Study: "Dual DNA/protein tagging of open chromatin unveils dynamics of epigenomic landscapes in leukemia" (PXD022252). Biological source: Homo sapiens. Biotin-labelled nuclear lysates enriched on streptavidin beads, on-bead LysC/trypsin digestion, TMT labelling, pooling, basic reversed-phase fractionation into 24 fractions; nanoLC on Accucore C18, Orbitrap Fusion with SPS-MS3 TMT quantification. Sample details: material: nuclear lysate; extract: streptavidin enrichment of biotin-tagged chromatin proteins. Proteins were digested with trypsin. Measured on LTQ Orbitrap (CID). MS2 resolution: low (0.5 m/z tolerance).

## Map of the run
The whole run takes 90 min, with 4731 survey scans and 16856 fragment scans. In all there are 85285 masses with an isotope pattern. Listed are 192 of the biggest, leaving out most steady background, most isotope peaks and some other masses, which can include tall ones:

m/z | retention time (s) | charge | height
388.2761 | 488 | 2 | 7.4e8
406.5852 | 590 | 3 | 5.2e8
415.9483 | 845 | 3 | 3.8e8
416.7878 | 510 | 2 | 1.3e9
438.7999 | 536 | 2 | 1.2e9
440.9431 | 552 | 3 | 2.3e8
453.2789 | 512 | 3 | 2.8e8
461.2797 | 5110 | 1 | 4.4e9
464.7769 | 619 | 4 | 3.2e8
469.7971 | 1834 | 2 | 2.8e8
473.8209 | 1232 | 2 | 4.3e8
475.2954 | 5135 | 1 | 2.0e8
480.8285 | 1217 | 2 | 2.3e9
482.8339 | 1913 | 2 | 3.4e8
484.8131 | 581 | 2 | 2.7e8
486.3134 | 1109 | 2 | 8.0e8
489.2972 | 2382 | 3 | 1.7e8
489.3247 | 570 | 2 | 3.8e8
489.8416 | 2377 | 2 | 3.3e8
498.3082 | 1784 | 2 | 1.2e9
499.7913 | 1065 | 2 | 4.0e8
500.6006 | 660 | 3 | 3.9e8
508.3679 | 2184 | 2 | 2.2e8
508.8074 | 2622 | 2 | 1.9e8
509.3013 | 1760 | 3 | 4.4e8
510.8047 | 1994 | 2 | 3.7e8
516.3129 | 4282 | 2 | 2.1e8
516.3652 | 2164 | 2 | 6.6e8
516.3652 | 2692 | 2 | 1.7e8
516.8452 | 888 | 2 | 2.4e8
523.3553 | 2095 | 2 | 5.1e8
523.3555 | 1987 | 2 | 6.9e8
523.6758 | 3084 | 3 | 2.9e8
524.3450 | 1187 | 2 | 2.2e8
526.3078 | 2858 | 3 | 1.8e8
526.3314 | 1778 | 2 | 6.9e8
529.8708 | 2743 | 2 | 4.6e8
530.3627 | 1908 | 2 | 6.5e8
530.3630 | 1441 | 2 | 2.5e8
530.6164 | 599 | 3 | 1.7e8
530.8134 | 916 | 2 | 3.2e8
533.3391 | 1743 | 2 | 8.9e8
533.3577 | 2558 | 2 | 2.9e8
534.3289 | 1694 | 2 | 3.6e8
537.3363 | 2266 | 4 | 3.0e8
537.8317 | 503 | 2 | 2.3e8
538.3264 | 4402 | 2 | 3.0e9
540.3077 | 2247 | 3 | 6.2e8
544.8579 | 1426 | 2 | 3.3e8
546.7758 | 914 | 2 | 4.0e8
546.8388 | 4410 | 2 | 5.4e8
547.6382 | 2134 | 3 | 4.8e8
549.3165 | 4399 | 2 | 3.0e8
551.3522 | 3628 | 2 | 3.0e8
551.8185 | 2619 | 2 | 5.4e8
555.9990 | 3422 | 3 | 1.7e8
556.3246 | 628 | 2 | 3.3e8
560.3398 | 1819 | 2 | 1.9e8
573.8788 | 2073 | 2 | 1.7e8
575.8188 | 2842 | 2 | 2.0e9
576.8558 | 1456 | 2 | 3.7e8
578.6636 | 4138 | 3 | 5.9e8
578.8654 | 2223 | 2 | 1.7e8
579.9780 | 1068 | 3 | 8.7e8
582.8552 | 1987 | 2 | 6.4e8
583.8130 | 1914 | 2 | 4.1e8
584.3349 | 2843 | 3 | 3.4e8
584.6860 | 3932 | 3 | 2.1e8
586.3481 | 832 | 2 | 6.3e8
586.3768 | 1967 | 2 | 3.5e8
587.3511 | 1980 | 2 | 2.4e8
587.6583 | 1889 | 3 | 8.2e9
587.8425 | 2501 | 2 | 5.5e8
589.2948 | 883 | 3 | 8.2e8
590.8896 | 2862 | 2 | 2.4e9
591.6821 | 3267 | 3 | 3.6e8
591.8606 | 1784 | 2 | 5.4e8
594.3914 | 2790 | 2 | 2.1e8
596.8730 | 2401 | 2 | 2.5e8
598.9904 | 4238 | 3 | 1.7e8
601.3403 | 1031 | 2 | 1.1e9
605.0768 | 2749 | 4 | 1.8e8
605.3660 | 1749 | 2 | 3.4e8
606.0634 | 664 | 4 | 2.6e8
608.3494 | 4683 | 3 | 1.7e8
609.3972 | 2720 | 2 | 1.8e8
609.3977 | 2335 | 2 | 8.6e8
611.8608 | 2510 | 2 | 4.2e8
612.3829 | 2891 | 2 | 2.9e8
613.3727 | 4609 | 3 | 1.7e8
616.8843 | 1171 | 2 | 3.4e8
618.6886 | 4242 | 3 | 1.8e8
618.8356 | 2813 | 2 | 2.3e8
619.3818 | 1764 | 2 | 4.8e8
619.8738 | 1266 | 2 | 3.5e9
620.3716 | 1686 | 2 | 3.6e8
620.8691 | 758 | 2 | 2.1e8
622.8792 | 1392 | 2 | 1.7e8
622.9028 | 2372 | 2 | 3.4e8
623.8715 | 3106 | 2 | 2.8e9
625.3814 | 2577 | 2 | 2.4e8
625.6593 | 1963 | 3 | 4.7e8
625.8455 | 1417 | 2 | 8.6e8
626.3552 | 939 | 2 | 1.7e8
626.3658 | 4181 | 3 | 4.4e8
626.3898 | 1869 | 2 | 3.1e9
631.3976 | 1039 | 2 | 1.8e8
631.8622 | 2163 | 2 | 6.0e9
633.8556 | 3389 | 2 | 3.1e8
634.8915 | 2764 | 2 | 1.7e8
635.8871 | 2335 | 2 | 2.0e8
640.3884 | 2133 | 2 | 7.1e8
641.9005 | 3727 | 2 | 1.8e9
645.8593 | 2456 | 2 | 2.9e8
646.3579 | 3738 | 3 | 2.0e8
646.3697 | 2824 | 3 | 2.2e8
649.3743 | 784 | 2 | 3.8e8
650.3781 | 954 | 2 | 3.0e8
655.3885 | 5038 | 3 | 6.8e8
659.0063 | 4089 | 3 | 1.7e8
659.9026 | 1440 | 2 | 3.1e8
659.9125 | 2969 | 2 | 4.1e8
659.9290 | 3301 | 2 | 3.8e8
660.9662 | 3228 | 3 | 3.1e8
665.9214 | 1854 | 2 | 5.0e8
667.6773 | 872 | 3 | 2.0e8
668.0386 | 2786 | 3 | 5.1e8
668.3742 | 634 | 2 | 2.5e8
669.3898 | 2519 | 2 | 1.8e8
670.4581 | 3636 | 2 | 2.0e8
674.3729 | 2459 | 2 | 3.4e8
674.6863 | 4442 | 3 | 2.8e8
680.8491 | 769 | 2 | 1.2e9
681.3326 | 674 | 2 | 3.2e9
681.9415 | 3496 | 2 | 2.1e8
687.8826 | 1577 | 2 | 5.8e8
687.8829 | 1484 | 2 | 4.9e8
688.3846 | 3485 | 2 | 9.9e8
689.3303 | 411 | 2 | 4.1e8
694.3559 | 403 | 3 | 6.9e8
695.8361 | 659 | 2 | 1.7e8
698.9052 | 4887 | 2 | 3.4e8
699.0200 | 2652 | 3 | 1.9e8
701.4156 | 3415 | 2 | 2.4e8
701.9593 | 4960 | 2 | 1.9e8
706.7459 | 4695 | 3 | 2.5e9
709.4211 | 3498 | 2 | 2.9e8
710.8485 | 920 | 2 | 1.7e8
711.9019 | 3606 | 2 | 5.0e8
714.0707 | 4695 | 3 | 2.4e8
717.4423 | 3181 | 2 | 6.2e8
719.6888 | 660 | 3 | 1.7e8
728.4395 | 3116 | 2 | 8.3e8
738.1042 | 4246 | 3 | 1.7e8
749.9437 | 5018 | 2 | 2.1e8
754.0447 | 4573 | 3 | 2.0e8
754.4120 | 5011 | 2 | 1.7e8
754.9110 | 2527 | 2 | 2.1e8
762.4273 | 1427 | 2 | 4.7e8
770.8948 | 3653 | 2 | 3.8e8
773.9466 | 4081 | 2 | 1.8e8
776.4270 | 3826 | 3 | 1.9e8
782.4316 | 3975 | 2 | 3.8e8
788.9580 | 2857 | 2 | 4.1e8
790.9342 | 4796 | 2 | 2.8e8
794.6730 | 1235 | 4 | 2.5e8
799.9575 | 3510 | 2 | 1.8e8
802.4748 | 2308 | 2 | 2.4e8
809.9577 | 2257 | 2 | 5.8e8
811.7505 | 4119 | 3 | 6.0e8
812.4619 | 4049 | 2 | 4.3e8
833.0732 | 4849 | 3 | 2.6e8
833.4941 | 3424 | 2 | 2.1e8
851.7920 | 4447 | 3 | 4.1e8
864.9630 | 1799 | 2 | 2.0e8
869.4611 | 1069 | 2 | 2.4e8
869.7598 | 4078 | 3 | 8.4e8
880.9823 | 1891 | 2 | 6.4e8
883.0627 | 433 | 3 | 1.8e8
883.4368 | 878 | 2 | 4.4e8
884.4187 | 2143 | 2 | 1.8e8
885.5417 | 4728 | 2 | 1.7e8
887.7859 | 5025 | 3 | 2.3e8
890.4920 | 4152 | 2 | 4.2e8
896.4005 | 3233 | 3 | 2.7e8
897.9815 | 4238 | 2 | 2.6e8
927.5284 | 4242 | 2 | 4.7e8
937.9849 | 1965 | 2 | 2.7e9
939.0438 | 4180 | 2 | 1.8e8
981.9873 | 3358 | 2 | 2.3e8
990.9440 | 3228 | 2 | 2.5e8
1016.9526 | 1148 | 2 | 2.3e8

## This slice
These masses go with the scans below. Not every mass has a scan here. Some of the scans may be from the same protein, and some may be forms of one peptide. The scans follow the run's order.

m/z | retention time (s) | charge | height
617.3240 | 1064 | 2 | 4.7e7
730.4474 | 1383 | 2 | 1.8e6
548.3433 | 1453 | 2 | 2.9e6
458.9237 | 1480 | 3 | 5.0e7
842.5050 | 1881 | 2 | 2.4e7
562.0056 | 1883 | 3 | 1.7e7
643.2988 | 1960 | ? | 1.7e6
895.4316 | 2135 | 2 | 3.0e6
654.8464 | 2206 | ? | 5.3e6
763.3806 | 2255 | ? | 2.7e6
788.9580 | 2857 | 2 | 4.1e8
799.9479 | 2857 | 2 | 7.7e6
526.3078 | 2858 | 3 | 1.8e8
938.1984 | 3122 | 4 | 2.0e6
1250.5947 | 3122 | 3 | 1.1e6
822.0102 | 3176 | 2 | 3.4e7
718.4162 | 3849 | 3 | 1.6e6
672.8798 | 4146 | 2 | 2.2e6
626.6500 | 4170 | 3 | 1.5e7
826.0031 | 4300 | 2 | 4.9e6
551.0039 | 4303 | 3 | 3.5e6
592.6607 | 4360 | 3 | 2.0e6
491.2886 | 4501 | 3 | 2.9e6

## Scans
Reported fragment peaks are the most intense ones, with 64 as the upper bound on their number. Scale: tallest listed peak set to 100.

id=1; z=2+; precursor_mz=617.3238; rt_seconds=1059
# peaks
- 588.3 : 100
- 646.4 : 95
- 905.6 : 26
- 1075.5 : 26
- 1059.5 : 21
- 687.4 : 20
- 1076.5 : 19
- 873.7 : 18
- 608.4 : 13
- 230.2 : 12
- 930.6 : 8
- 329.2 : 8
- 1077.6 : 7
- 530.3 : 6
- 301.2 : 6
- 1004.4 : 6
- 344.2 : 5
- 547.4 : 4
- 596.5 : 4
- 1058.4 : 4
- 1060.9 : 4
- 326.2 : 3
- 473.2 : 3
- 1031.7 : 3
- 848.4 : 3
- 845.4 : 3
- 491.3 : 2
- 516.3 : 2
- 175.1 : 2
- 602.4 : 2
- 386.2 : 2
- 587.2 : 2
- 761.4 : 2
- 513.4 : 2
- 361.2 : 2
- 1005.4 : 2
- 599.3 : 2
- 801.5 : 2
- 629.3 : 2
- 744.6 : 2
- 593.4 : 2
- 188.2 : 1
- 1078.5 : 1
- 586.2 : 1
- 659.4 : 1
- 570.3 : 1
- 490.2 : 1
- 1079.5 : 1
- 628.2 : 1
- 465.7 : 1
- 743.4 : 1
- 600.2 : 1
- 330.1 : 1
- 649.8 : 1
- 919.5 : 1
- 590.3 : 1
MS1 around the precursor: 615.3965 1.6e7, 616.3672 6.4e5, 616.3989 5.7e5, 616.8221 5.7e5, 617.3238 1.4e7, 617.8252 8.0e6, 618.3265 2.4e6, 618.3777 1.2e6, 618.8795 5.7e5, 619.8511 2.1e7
Best match: (+229.16)-VGSDVWGER (prob. 99%)
Annotation: 175.1 y1 | 301.2 a1 | 329.2 b1 | 344.2 y3-NH3 | 386.2 b2 | 473.2 b3 | 530.3 y4-NH3 | 547.4 y4 | 588.3 b4 | 608.4 precursor-H2O²⁺ | 646.4 y5 | 687.4 b5 | 845.4 a6 | 848.4 y7 | 873.7 b6 | 905.6 y8 | 930.6 b7 | 1031.7 a8 | 1059.5 b8

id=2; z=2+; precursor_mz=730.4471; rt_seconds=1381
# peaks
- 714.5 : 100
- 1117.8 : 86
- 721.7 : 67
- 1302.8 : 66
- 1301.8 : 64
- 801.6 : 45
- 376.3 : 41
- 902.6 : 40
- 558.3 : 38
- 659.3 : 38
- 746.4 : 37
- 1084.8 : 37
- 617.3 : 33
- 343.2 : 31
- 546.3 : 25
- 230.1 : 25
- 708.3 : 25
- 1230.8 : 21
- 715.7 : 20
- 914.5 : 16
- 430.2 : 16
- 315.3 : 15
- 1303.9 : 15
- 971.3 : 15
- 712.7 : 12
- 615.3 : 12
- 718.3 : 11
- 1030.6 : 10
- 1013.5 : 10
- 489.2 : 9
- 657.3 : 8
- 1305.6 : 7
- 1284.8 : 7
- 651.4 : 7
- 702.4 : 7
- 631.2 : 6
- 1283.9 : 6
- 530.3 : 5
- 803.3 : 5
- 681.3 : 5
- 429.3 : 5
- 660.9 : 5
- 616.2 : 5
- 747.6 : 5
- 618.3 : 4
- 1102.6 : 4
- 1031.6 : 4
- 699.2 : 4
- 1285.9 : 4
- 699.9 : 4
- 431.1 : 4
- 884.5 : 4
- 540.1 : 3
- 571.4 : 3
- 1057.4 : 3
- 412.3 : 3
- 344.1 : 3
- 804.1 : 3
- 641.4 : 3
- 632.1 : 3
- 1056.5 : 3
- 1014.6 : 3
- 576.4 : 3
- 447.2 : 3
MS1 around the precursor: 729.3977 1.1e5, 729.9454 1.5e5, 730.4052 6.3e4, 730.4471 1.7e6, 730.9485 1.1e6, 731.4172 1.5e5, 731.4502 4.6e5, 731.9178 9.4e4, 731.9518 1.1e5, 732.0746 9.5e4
Best match: (+229.16)-LSQTSPAGLK(+229.16) (prob. 99%)
Annotation: 315.3 a1 | 343.2 b1 | 376.3 y1 | 412.3 b2-H2O | 430.2 b2 | 431.1 b2 iso1 | 489.2 y2 | 530.3 a3 | 546.3 y3 | 558.3 b3 | 617.3 y4 | 618.3 y4 iso1 | 641.4 b4-H2O | 659.3 b4 | 714.5 y5 | 715.7 y5 iso1 | 721.7 precursor-H2O²⁺ | 746.4 b5 | 747.6 b5 iso1 | 801.6 y6 | 884.5 y7-H2O | 902.6 y7 | 914.5 b7 | 971.3 b8 | 1013.5 y8-NH3 | 1014.6 y8-NH3 iso1 | 1030.6 y8 | 1031.6 y8 iso1 | 1056.5 a9 | 1084.8 b9 | 1117.8 y9

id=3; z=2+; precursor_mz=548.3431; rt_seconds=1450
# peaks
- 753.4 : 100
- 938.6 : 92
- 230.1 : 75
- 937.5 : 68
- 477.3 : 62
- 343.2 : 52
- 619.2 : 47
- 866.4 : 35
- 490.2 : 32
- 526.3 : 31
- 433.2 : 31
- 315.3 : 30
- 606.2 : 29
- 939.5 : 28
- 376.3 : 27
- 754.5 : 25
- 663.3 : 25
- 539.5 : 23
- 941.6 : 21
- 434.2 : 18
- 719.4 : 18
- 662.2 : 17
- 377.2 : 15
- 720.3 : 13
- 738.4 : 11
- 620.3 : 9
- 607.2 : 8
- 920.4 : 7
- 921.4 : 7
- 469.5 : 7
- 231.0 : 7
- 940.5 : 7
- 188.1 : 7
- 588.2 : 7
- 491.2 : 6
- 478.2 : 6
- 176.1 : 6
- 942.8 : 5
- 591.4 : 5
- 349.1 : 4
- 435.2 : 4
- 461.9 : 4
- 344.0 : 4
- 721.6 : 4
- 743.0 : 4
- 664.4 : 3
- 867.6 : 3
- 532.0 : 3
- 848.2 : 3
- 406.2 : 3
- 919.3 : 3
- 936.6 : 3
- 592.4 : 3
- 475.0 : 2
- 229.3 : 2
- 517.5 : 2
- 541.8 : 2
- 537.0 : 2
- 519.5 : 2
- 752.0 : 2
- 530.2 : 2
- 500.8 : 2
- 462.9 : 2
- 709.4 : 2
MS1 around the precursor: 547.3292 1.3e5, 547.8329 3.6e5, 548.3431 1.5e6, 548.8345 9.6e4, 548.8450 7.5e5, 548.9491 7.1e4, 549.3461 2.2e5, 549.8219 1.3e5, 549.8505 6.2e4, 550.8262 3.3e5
Best match: no confident match

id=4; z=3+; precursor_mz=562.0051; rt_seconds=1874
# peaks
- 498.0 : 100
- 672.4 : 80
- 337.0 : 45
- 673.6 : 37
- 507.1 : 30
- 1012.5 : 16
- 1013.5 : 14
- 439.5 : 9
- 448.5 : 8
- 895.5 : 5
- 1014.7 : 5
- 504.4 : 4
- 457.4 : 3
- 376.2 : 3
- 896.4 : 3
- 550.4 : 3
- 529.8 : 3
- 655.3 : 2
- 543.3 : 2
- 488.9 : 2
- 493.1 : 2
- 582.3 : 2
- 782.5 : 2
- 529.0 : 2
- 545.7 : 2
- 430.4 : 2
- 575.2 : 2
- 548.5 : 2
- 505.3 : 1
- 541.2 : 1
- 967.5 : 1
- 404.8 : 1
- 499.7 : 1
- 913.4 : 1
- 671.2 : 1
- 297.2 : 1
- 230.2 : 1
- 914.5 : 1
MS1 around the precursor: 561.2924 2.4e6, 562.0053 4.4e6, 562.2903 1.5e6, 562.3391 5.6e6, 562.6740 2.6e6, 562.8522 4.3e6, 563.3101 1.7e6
Best match: (+229.16)-LPTPTSSVPAQK(+229.16) (prob. 99%)
Annotation: 337.0 y4²⁺ | 376.2 y1 | 457.4 b7²⁺ | 498.0 b8-H2O²⁺ | 504.4 y2 | 505.3 y2 iso1 | 507.1 b8²⁺ | 672.4 y4 | 895.5 b7-H2O | 896.4 b7-H2O iso1 | 913.4 b7 | 1012.5 b8

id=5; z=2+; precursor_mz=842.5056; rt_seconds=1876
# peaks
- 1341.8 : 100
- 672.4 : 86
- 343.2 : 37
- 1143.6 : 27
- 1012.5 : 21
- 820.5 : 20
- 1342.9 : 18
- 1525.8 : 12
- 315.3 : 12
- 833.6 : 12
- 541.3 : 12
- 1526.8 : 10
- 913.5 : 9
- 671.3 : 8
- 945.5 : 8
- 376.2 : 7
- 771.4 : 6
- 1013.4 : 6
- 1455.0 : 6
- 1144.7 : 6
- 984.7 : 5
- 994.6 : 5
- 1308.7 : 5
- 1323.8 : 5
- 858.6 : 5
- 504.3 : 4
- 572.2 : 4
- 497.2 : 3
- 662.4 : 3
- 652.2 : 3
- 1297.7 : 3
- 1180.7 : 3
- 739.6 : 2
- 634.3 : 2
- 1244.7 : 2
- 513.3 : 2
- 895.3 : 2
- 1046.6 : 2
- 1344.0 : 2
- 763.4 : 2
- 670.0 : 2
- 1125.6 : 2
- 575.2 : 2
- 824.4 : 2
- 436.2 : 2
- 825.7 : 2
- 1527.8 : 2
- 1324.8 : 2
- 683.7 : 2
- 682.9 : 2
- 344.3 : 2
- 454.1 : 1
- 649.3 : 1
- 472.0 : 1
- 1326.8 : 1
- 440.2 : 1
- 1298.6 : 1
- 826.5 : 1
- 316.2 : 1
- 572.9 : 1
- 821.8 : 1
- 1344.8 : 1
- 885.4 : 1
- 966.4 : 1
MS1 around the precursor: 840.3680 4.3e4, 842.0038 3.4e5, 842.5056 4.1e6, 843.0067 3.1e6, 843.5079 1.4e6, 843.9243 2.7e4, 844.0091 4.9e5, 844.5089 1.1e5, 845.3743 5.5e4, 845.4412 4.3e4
Same neutral mass as scan 4, at another charge and at about the same time. Shared peaks include scan 4's b7, b8, y1, y2 and y4.
Best match: (+229.16)-LPTPTSSVPAQK(+229.16) (prob. 99%)
Annotation: 315.3 a1 | 343.2 b1 | 376.2 y1 | 504.3 y2 | 513.3 a3 | 541.3 b3 | 572.2 y9²⁺ | 662.4 y11-H2O²⁺ | 671.3 y11²⁺ | 672.4 y4 | 739.6 b5 | 771.4 y5 | 833.6 precursor-H2O²⁺ | 858.6 y6 | 913.5 b7 | 945.5 y7 | 994.6 b8-H2O | 1012.5 b8 | 1013.4 b8 iso1 | 1046.6 y8 | 1143.6 y9 | 1144.7 y9 iso1 | 1180.7 b10 | 1244.7 y10 | 1308.7 b11 | 1323.8 y11-H2O | 1341.8 y11 | 1342.9 y11 iso1

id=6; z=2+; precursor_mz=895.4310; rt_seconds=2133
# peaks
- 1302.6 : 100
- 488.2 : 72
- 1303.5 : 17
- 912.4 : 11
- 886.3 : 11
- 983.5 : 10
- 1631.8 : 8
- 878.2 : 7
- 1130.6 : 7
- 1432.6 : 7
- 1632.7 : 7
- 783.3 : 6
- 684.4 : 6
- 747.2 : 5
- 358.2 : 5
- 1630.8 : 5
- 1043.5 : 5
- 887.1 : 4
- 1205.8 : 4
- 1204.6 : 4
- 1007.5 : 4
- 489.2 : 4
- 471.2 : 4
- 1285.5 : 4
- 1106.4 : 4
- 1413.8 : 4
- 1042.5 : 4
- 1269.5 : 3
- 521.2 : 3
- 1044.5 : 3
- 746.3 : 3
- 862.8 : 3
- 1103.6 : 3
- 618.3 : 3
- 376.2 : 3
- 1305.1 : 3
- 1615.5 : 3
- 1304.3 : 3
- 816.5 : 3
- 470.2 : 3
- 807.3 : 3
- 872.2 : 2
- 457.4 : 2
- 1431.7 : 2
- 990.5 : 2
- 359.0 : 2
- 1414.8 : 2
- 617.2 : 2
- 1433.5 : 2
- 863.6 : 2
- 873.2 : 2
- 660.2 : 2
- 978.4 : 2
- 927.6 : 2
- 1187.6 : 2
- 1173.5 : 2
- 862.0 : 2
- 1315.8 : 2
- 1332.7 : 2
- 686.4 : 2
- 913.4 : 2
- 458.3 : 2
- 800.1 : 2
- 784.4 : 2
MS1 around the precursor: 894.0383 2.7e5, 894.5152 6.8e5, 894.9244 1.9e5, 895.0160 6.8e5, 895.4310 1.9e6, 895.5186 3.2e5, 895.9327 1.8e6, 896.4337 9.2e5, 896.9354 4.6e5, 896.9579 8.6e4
Best match: (+229.16)-QYYVEAFGDPSER (prob. 99%)
Annotation: 358.2 b1 | 470.2 y4-H2O | 471.2 y4-NH3 | 488.2 y4 | 489.2 y4 iso1 | 521.2 b2 | 660.2 y6 | 684.4 b3 | 783.3 b4 | 784.4 b4 iso1 | 807.3 y7 | 886.3 precursor-H2O²⁺ | 912.4 b5 | 913.4 b5 iso1 | 983.5 b6 | 1007.5 y9 | 1106.4 y10 | 1130.6 b7 | 1187.6 b8 | 1269.5 y11 | 1285.5 b9-NH3 | 1302.6 b9 | 1303.5 b9 iso1 | 1432.6 y12 | 1433.5 y12 iso1

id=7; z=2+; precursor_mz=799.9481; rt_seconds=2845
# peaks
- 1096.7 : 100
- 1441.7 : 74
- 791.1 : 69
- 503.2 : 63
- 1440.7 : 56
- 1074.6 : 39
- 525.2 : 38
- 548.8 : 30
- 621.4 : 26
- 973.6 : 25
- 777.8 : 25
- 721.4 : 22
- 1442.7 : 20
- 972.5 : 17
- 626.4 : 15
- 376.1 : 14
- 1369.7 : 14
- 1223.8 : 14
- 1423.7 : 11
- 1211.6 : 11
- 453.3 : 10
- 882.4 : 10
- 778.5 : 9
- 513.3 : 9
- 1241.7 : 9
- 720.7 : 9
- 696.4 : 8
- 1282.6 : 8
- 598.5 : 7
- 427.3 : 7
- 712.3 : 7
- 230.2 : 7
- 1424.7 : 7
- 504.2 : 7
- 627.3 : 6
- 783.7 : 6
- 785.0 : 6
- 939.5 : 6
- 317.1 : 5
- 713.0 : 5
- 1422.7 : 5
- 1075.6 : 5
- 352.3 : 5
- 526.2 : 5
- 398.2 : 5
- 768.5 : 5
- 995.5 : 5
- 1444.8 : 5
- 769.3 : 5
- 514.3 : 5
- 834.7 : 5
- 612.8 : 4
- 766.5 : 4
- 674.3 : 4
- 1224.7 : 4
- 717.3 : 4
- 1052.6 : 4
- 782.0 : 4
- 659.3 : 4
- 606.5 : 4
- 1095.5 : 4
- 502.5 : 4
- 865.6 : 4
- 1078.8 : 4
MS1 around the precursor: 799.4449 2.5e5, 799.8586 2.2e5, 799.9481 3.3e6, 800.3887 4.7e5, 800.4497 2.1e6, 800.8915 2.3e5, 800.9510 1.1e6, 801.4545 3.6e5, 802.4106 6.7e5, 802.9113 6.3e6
Best match: unassigned

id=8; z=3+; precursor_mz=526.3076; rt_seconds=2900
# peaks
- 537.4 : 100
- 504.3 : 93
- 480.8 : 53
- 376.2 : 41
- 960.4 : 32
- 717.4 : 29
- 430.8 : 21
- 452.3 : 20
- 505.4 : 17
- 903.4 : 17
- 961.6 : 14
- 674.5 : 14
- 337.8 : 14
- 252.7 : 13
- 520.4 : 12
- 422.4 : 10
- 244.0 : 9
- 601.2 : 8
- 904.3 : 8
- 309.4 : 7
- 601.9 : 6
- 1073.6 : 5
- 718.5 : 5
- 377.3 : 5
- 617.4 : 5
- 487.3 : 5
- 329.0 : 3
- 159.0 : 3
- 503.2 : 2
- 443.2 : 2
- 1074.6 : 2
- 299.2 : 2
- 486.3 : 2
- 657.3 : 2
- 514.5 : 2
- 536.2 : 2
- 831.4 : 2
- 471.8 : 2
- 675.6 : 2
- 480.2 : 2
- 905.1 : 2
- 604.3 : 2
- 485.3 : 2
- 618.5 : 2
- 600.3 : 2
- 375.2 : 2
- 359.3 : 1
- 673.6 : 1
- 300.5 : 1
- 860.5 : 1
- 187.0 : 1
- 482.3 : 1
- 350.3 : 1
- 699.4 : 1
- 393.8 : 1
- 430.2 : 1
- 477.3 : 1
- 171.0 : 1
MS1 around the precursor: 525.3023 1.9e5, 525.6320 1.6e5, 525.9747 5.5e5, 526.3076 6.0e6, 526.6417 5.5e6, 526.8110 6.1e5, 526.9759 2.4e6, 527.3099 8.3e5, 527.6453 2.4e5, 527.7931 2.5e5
Best match: (+229.16)-SADTLWGIQK(+229.16) (prob. 99%)
Annotation: 159.0 immonium W | 252.7 y2²⁺ | 309.4 y3²⁺ | 337.8 y4²⁺ | 376.2 y1 | 377.3 y1 iso1 | 422.4 y5-NH3²⁺ | 430.8 y5²⁺ | 443.2 b6-H2O²⁺ | 452.3 b6²⁺ | 480.8 b7²⁺ | 486.3 y2-H2O | 503.2 b3 | 504.3 y2 | 505.4 y2 iso1 | 520.4 precursor-H2O³⁺ | 537.4 b8²⁺ | 601.2 b9²⁺ | 617.4 y3 | 618.5 y3 iso1 | 657.3 y4-NH3 | 674.5 y4 | 675.6 y4 iso1 | 717.4 b5 | 718.5 b5 iso1 | 860.5 y5 | 903.4 b6 | 904.3 b6 iso1 | 960.4 b7 | 961.6 b7 iso1 | 1073.6 b8

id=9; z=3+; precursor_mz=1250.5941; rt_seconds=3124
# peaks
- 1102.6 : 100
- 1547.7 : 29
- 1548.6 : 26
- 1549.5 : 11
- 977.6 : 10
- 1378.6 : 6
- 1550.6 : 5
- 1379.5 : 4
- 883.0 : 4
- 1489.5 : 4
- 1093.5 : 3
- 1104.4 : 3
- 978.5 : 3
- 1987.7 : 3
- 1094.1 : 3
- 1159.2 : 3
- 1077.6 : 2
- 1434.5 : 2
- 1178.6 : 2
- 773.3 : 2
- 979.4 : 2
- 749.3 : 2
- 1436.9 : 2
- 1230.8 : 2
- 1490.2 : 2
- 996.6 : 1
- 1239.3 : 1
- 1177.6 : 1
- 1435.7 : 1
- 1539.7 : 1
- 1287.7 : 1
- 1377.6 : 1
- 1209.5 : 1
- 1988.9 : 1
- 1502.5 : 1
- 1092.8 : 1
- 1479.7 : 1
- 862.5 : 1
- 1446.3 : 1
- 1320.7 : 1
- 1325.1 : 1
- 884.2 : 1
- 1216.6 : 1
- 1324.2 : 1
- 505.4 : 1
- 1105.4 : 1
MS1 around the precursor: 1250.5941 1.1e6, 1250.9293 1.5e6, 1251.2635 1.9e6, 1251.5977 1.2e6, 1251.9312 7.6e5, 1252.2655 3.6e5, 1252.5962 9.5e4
Best match: (+229.16)-TDEVVSDQTDDIPGGNNPSTTEATVDLEDEK(+229.16) (prob. 90%)
Annotation: 773.3 b5 | 862.5 y5 | 977.6 y6 | 978.5 y6 iso1 | 1434.5 b11 | 1489.5 y26²⁺ | 1547.7 b12 | 1548.6 b12 iso1

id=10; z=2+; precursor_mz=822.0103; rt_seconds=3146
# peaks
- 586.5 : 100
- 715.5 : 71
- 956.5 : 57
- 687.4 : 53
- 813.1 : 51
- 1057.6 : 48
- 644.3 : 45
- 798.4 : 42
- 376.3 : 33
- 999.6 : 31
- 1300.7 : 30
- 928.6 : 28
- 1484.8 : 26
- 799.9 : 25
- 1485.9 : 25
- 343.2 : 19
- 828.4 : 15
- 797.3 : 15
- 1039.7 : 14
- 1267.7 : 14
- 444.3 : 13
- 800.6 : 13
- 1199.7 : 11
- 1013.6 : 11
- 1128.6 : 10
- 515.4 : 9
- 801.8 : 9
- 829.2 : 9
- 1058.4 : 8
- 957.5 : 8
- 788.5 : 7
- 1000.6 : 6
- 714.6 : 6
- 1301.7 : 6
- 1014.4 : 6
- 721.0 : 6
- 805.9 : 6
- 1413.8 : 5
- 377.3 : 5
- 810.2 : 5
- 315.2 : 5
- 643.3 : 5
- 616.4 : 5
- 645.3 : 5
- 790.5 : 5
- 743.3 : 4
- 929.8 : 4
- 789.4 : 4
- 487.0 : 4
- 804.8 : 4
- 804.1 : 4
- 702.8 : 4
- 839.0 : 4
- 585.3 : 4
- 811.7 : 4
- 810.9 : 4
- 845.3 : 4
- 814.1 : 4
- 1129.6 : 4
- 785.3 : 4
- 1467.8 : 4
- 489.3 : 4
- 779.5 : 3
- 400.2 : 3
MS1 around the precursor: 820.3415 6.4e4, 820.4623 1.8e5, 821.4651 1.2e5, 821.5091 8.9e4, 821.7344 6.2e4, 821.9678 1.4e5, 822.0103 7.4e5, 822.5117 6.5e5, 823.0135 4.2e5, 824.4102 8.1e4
Best match: (+229.16)-LTAEAIQTPLK(+229.16) (prob. 99%)
Annotation: 315.2 a1 | 343.2 b1 | 376.3 y1 | 377.3 y1 iso1 | 444.3 b2 | 489.3 y2 | 515.4 b3 | 586.5 y3 | 616.4 a4 | 644.3 b4 | 645.3 b4 iso1 | 687.4 y4 | 715.5 b5 | 798.4 y5-NH3 | 800.6 a6 | 813.1 precursor-H2O²⁺ | 828.4 b6 | 829.2 b6 iso1 | 928.6 y6 | 956.5 b7 | 957.5 b7 iso1 | 999.6 y7 | 1000.6 y7 iso1 | 1057.6 b8 | 1058.4 b8 iso1 | 1128.6 y8 | 1129.6 y8 iso1 | 1199.7 y9 | 1267.7 b10 | 1300.7 y10 | 1301.7 y10 iso1

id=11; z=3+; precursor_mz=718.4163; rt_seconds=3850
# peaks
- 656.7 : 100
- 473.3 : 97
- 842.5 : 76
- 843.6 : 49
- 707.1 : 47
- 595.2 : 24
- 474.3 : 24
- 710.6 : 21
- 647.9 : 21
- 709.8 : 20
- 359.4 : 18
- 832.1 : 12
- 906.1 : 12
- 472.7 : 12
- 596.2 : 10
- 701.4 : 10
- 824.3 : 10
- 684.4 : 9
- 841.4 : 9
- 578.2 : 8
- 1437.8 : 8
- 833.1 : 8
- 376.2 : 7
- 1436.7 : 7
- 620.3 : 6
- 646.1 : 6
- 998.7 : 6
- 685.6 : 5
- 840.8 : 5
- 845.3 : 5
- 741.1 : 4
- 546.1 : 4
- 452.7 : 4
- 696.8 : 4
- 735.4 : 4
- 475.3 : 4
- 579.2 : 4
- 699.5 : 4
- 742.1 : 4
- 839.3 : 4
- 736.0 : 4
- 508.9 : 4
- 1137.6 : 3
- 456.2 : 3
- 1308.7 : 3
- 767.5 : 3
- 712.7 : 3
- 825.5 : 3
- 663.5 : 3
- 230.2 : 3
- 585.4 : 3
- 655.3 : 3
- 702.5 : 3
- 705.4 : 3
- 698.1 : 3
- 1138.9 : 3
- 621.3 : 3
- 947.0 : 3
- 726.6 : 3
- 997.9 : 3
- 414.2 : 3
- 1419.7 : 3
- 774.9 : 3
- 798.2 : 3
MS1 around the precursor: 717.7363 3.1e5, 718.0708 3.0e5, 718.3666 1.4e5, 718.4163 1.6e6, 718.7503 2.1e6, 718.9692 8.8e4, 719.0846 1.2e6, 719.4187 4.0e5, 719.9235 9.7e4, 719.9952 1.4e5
Best match: (+229.16)-IIEVGTPPTGNQPFPK(+229.16) (prob. 99%)
Annotation: 359.4 y4²⁺ | 376.2 y1 | 473.3 y2 | 474.3 y2 iso1 | 508.9 y7²⁺ | 585.4 b3 | 620.3 y3 | 621.3 y3 iso1 | 656.7 y10²⁺ | 684.4 b4 | 685.6 b4 iso1 | 707.1 y11²⁺ | 709.8 b12-H2O²⁺ | 735.4 y12²⁺ | 767.5 b13²⁺ | 832.1 b14-H2O²⁺ | 841.4 b14²⁺ | 842.5 b6 | 843.6 b6 iso1 | 906.1 y15²⁺ | 1137.6 b9 | 1308.7 b11 | 1419.7 b12-NH3 | 1436.7 b12

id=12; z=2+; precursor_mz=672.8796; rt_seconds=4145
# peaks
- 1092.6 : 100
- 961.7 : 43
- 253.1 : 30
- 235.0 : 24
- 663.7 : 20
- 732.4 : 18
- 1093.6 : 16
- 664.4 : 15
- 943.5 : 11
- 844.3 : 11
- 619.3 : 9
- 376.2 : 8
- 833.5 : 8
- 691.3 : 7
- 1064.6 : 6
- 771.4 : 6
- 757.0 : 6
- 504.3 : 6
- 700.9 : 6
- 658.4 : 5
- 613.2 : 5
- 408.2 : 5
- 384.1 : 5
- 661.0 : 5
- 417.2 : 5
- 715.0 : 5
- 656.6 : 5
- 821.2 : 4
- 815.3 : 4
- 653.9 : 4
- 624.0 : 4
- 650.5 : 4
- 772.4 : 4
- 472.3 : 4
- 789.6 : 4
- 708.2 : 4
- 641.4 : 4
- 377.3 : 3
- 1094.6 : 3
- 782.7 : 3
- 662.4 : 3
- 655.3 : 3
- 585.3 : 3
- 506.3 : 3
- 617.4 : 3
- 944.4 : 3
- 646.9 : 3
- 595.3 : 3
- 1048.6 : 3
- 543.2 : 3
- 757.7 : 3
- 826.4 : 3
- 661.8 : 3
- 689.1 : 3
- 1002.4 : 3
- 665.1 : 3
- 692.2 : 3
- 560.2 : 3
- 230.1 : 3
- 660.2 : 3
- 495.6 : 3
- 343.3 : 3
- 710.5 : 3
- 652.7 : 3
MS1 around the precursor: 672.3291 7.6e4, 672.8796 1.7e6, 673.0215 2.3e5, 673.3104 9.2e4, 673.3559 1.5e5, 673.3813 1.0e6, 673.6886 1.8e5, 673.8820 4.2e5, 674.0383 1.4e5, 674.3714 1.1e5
Best match: (+229.16)-LYLLTQMPH (prob. 99%)
Annotation: 235.0 y2-H2O | 253.1 y2 | 343.3 b1 | 384.1 y3 | 506.3 b2 | 613.2 y5 | 619.3 b3 | 663.7 precursor-H2O²⁺ | 708.2 y6-H2O | 732.4 b4 | 833.5 b5 | 943.5 b6-H2O | 961.7 b6 | 1002.4 y8 | 1064.6 a7 | 1092.6 b7 | 1093.6 b7 iso1

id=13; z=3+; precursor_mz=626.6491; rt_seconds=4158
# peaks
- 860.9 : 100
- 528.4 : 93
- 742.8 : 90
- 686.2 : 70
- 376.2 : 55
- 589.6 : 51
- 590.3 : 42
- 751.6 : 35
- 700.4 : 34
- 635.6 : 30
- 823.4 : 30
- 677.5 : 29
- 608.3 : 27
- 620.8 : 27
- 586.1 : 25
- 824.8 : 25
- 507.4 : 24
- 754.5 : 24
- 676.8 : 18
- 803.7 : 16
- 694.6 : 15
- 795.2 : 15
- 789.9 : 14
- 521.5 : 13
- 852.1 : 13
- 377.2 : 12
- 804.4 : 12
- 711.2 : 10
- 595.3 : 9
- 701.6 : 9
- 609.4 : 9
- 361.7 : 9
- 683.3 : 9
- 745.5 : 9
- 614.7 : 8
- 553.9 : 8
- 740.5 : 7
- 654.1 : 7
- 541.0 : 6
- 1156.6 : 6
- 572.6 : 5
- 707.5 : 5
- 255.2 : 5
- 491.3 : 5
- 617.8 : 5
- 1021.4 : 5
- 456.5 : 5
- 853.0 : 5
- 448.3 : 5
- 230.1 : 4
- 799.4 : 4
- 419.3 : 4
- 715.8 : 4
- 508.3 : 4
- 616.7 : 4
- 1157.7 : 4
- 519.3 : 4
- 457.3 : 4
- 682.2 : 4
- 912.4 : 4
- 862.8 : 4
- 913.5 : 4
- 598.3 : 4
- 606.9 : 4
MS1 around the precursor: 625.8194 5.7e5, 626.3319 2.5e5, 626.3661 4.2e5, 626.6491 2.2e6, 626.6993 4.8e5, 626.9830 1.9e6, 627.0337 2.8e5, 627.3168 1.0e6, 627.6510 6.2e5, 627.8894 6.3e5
Best match: (+229.16)-FAFVEFADQNSVPR with a sodium ion in place of a proton (+21.982 Da); the site is not settled (prob. 90%)
Annotation: 255.2 y2-NH3 | 419.3 y7²⁺ | 448.3 b2 | 519.3 y9-H2O²⁺ | 521.5 b7²⁺ | 528.4 y9²⁺ | 589.6 b8²⁺ | 595.3 b3 | 620.8 precursor-H2O³⁺ | 654.1 b9²⁺ | 683.3 y6-NH3 | 694.6 b4 | 700.4 y6 | 711.2 b10²⁺ | 715.8 y12²⁺ | 745.5 b11-H2O²⁺ | 751.6 y13²⁺ | 754.5 b11²⁺ | 804.4 b12²⁺ | 823.4 b5

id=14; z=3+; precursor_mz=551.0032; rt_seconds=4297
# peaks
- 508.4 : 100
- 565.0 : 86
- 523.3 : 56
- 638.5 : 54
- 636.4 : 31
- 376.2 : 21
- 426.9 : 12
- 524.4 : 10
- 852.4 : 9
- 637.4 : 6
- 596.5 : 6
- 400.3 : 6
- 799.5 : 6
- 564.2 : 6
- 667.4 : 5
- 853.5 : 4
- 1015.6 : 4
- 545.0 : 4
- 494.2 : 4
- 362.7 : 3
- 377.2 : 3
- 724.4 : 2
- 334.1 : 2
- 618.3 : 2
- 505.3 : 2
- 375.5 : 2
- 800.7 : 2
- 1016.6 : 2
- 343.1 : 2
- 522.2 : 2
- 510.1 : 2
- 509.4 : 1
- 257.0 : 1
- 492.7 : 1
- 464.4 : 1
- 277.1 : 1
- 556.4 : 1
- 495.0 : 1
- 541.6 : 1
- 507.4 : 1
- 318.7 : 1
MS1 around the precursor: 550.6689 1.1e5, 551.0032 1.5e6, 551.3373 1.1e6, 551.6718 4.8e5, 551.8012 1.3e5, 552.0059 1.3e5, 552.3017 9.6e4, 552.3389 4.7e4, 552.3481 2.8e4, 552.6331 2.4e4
Best match: (+229.16)-LPGVAGQYLFK(+229.16) (prob. 99%)
Annotation: 334.1 b5²⁺ | 362.7 b6²⁺ | 376.2 y1 | 377.2 y1 iso1 | 400.3 y4²⁺ | 426.9 b7²⁺ | 505.3 y2-H2O | 508.4 b8²⁺ | 523.3 y2 | 524.4 y2 iso1 | 545.0 precursor-H2O³⁺ | 565.0 b9²⁺ | 618.3 y3-H2O | 636.4 y3 | 637.4 y3 iso1 | 638.5 b10²⁺ | 667.4 b5 | 724.4 b6 | 799.5 y4 | 800.7 y4 iso1 | 852.4 b7 | 853.5 b7 iso1 | 1015.6 b8 | 1016.6 b8 iso1

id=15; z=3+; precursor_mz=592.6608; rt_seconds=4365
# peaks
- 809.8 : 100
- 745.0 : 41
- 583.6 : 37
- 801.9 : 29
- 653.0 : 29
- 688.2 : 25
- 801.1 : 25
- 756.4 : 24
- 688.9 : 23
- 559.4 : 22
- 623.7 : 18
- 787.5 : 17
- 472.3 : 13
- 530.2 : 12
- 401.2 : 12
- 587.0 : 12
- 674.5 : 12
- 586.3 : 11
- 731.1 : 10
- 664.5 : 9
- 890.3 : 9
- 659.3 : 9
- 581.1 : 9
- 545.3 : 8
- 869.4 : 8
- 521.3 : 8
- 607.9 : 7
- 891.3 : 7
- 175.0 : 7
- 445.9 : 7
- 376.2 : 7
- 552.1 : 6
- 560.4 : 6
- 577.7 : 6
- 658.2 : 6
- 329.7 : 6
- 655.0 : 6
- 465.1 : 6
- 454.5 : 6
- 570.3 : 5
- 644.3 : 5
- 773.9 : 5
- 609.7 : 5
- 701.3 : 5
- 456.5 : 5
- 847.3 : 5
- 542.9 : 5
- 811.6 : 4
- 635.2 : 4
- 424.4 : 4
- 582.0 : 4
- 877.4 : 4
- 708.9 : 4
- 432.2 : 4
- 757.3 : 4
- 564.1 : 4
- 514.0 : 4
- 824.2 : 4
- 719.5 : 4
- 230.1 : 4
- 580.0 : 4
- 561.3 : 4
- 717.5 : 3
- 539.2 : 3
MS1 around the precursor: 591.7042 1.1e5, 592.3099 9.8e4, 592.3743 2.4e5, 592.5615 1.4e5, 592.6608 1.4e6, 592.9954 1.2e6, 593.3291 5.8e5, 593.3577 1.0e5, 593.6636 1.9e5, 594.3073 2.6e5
Best match: (+229.16)-LENLGIPEEELLR + a sodium ion in place of a proton (+21.982 Da) (site open) (prob. 90%)
Annotation: 175.0 y1 | 401.2 y3 | 472.3 b2 | 530.2 y4 | 539.2 y9²⁺ | 559.4 b8²⁺ | 586.3 b3 | 623.7 b9²⁺ | 653.0 y11²⁺ | 659.3 y5 | 688.2 b10²⁺ | 717.5 y12²⁺ | 745.0 b11²⁺ | 756.4 b5 | 757.3 b5 iso1 | 801.9 b12²⁺ | 869.4 b6

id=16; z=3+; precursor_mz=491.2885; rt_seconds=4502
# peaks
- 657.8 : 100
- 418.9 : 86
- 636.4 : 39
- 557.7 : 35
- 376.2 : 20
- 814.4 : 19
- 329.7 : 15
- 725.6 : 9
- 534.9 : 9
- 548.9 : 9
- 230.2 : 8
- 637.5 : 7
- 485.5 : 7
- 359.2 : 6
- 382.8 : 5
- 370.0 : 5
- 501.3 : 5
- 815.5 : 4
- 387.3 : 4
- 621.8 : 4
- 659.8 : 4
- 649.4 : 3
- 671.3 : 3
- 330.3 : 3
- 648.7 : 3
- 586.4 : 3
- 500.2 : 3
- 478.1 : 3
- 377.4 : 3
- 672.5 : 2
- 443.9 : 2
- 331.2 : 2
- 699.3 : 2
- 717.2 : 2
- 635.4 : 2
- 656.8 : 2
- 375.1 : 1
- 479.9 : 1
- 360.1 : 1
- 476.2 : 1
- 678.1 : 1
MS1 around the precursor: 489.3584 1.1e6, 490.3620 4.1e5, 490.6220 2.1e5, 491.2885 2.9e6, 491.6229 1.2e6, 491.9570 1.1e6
Best match: (+229.16)-ENLLDFIK(+229.16) with a sodium ion in place of a proton (+21.982 Da); the site is not settled (prob. 90%)
Annotation: 376.2 y1 | 377.4 y1 iso1 | 387.3 y4²⁺ | 418.9 b5²⁺ | 443.9 y5²⁺ | 548.9 b7²⁺ | 557.7 y7²⁺ | 586.4 b3 | 636.4 y3 | 637.5 y3 iso1 | 699.3 b4

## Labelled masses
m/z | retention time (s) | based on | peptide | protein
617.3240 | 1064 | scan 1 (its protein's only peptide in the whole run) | (+229.16)-VGSDVWGER | CCDC71L (rests on one peptide)
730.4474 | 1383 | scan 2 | (+229.16)-LSQTSPAGLK(+229.16) | INTS5
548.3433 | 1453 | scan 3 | unknown | -
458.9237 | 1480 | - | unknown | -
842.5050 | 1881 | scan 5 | (+229.16)-LPTPTSSVPAQK(+229.16) | WAC
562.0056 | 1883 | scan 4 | (+229.16)-LPTPTSSVPAQK(+229.16) | WAC
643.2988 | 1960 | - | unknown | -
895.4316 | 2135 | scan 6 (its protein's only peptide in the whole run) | (+229.16)-QYYVEAFGDPSER | NSD1 (rests on one peptide)
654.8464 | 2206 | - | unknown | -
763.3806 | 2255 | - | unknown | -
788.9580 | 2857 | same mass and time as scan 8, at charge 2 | (+229.16)-SADTLWGIQK(+229.16) | LDHA
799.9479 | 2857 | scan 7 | unknown | -
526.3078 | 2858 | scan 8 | (+229.16)-SADTLWGIQK(+229.16) | LDHA
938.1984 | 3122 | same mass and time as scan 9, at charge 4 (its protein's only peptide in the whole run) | (+229.16)-TDEVVSDQTDDIPGGNNPSTTEATVDLEDEK(+229.16) | ZNF280D (rests on one peptide)
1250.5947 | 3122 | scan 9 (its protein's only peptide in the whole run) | (+229.16)-TDEVVSDQTDDIPGGNNPSTTEATVDLEDEK(+229.16) | ZNF280D (rests on one peptide)
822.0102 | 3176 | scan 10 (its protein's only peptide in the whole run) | (+229.16)-LTAEAIQTPLK(+229.16) | CDCA8 (rests on one peptide)
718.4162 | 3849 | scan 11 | (+229.16)-IIEVGTPPTGNQPFPK(+229.16) | CLTC
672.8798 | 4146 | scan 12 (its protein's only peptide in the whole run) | (+229.16)-LYLLTQMPH | TCAF1 (rests on one peptide)
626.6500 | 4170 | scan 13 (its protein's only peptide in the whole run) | (+229.16)-FAFVEFADQNSVPR with a sodium ion in place of a proton (+21.982 Da); the site is not settled | SREK1 (or a close relative) (rests on one peptide)
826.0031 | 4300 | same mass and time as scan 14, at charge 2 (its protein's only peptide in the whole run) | (+229.16)-LPGVAGQYLFK(+229.16) | METTL16 (rests on one peptide)
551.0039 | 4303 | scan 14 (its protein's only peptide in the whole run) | (+229.16)-LPGVAGQYLFK(+229.16) | METTL16 (rests on one peptide)
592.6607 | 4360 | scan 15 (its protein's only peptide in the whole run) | (+229.16)-LENLGIPEEELLR, carrying a sodium ion in place of a proton (+21.982 Da) at an undetermined site | DR1 (rests on one peptide)
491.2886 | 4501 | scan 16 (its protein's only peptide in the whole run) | (+229.16)-ENLLDFIK(+229.16), carrying a sodium ion in place of a proton (+21.982 Da) at an undetermined site | P4HB (rests on one peptide)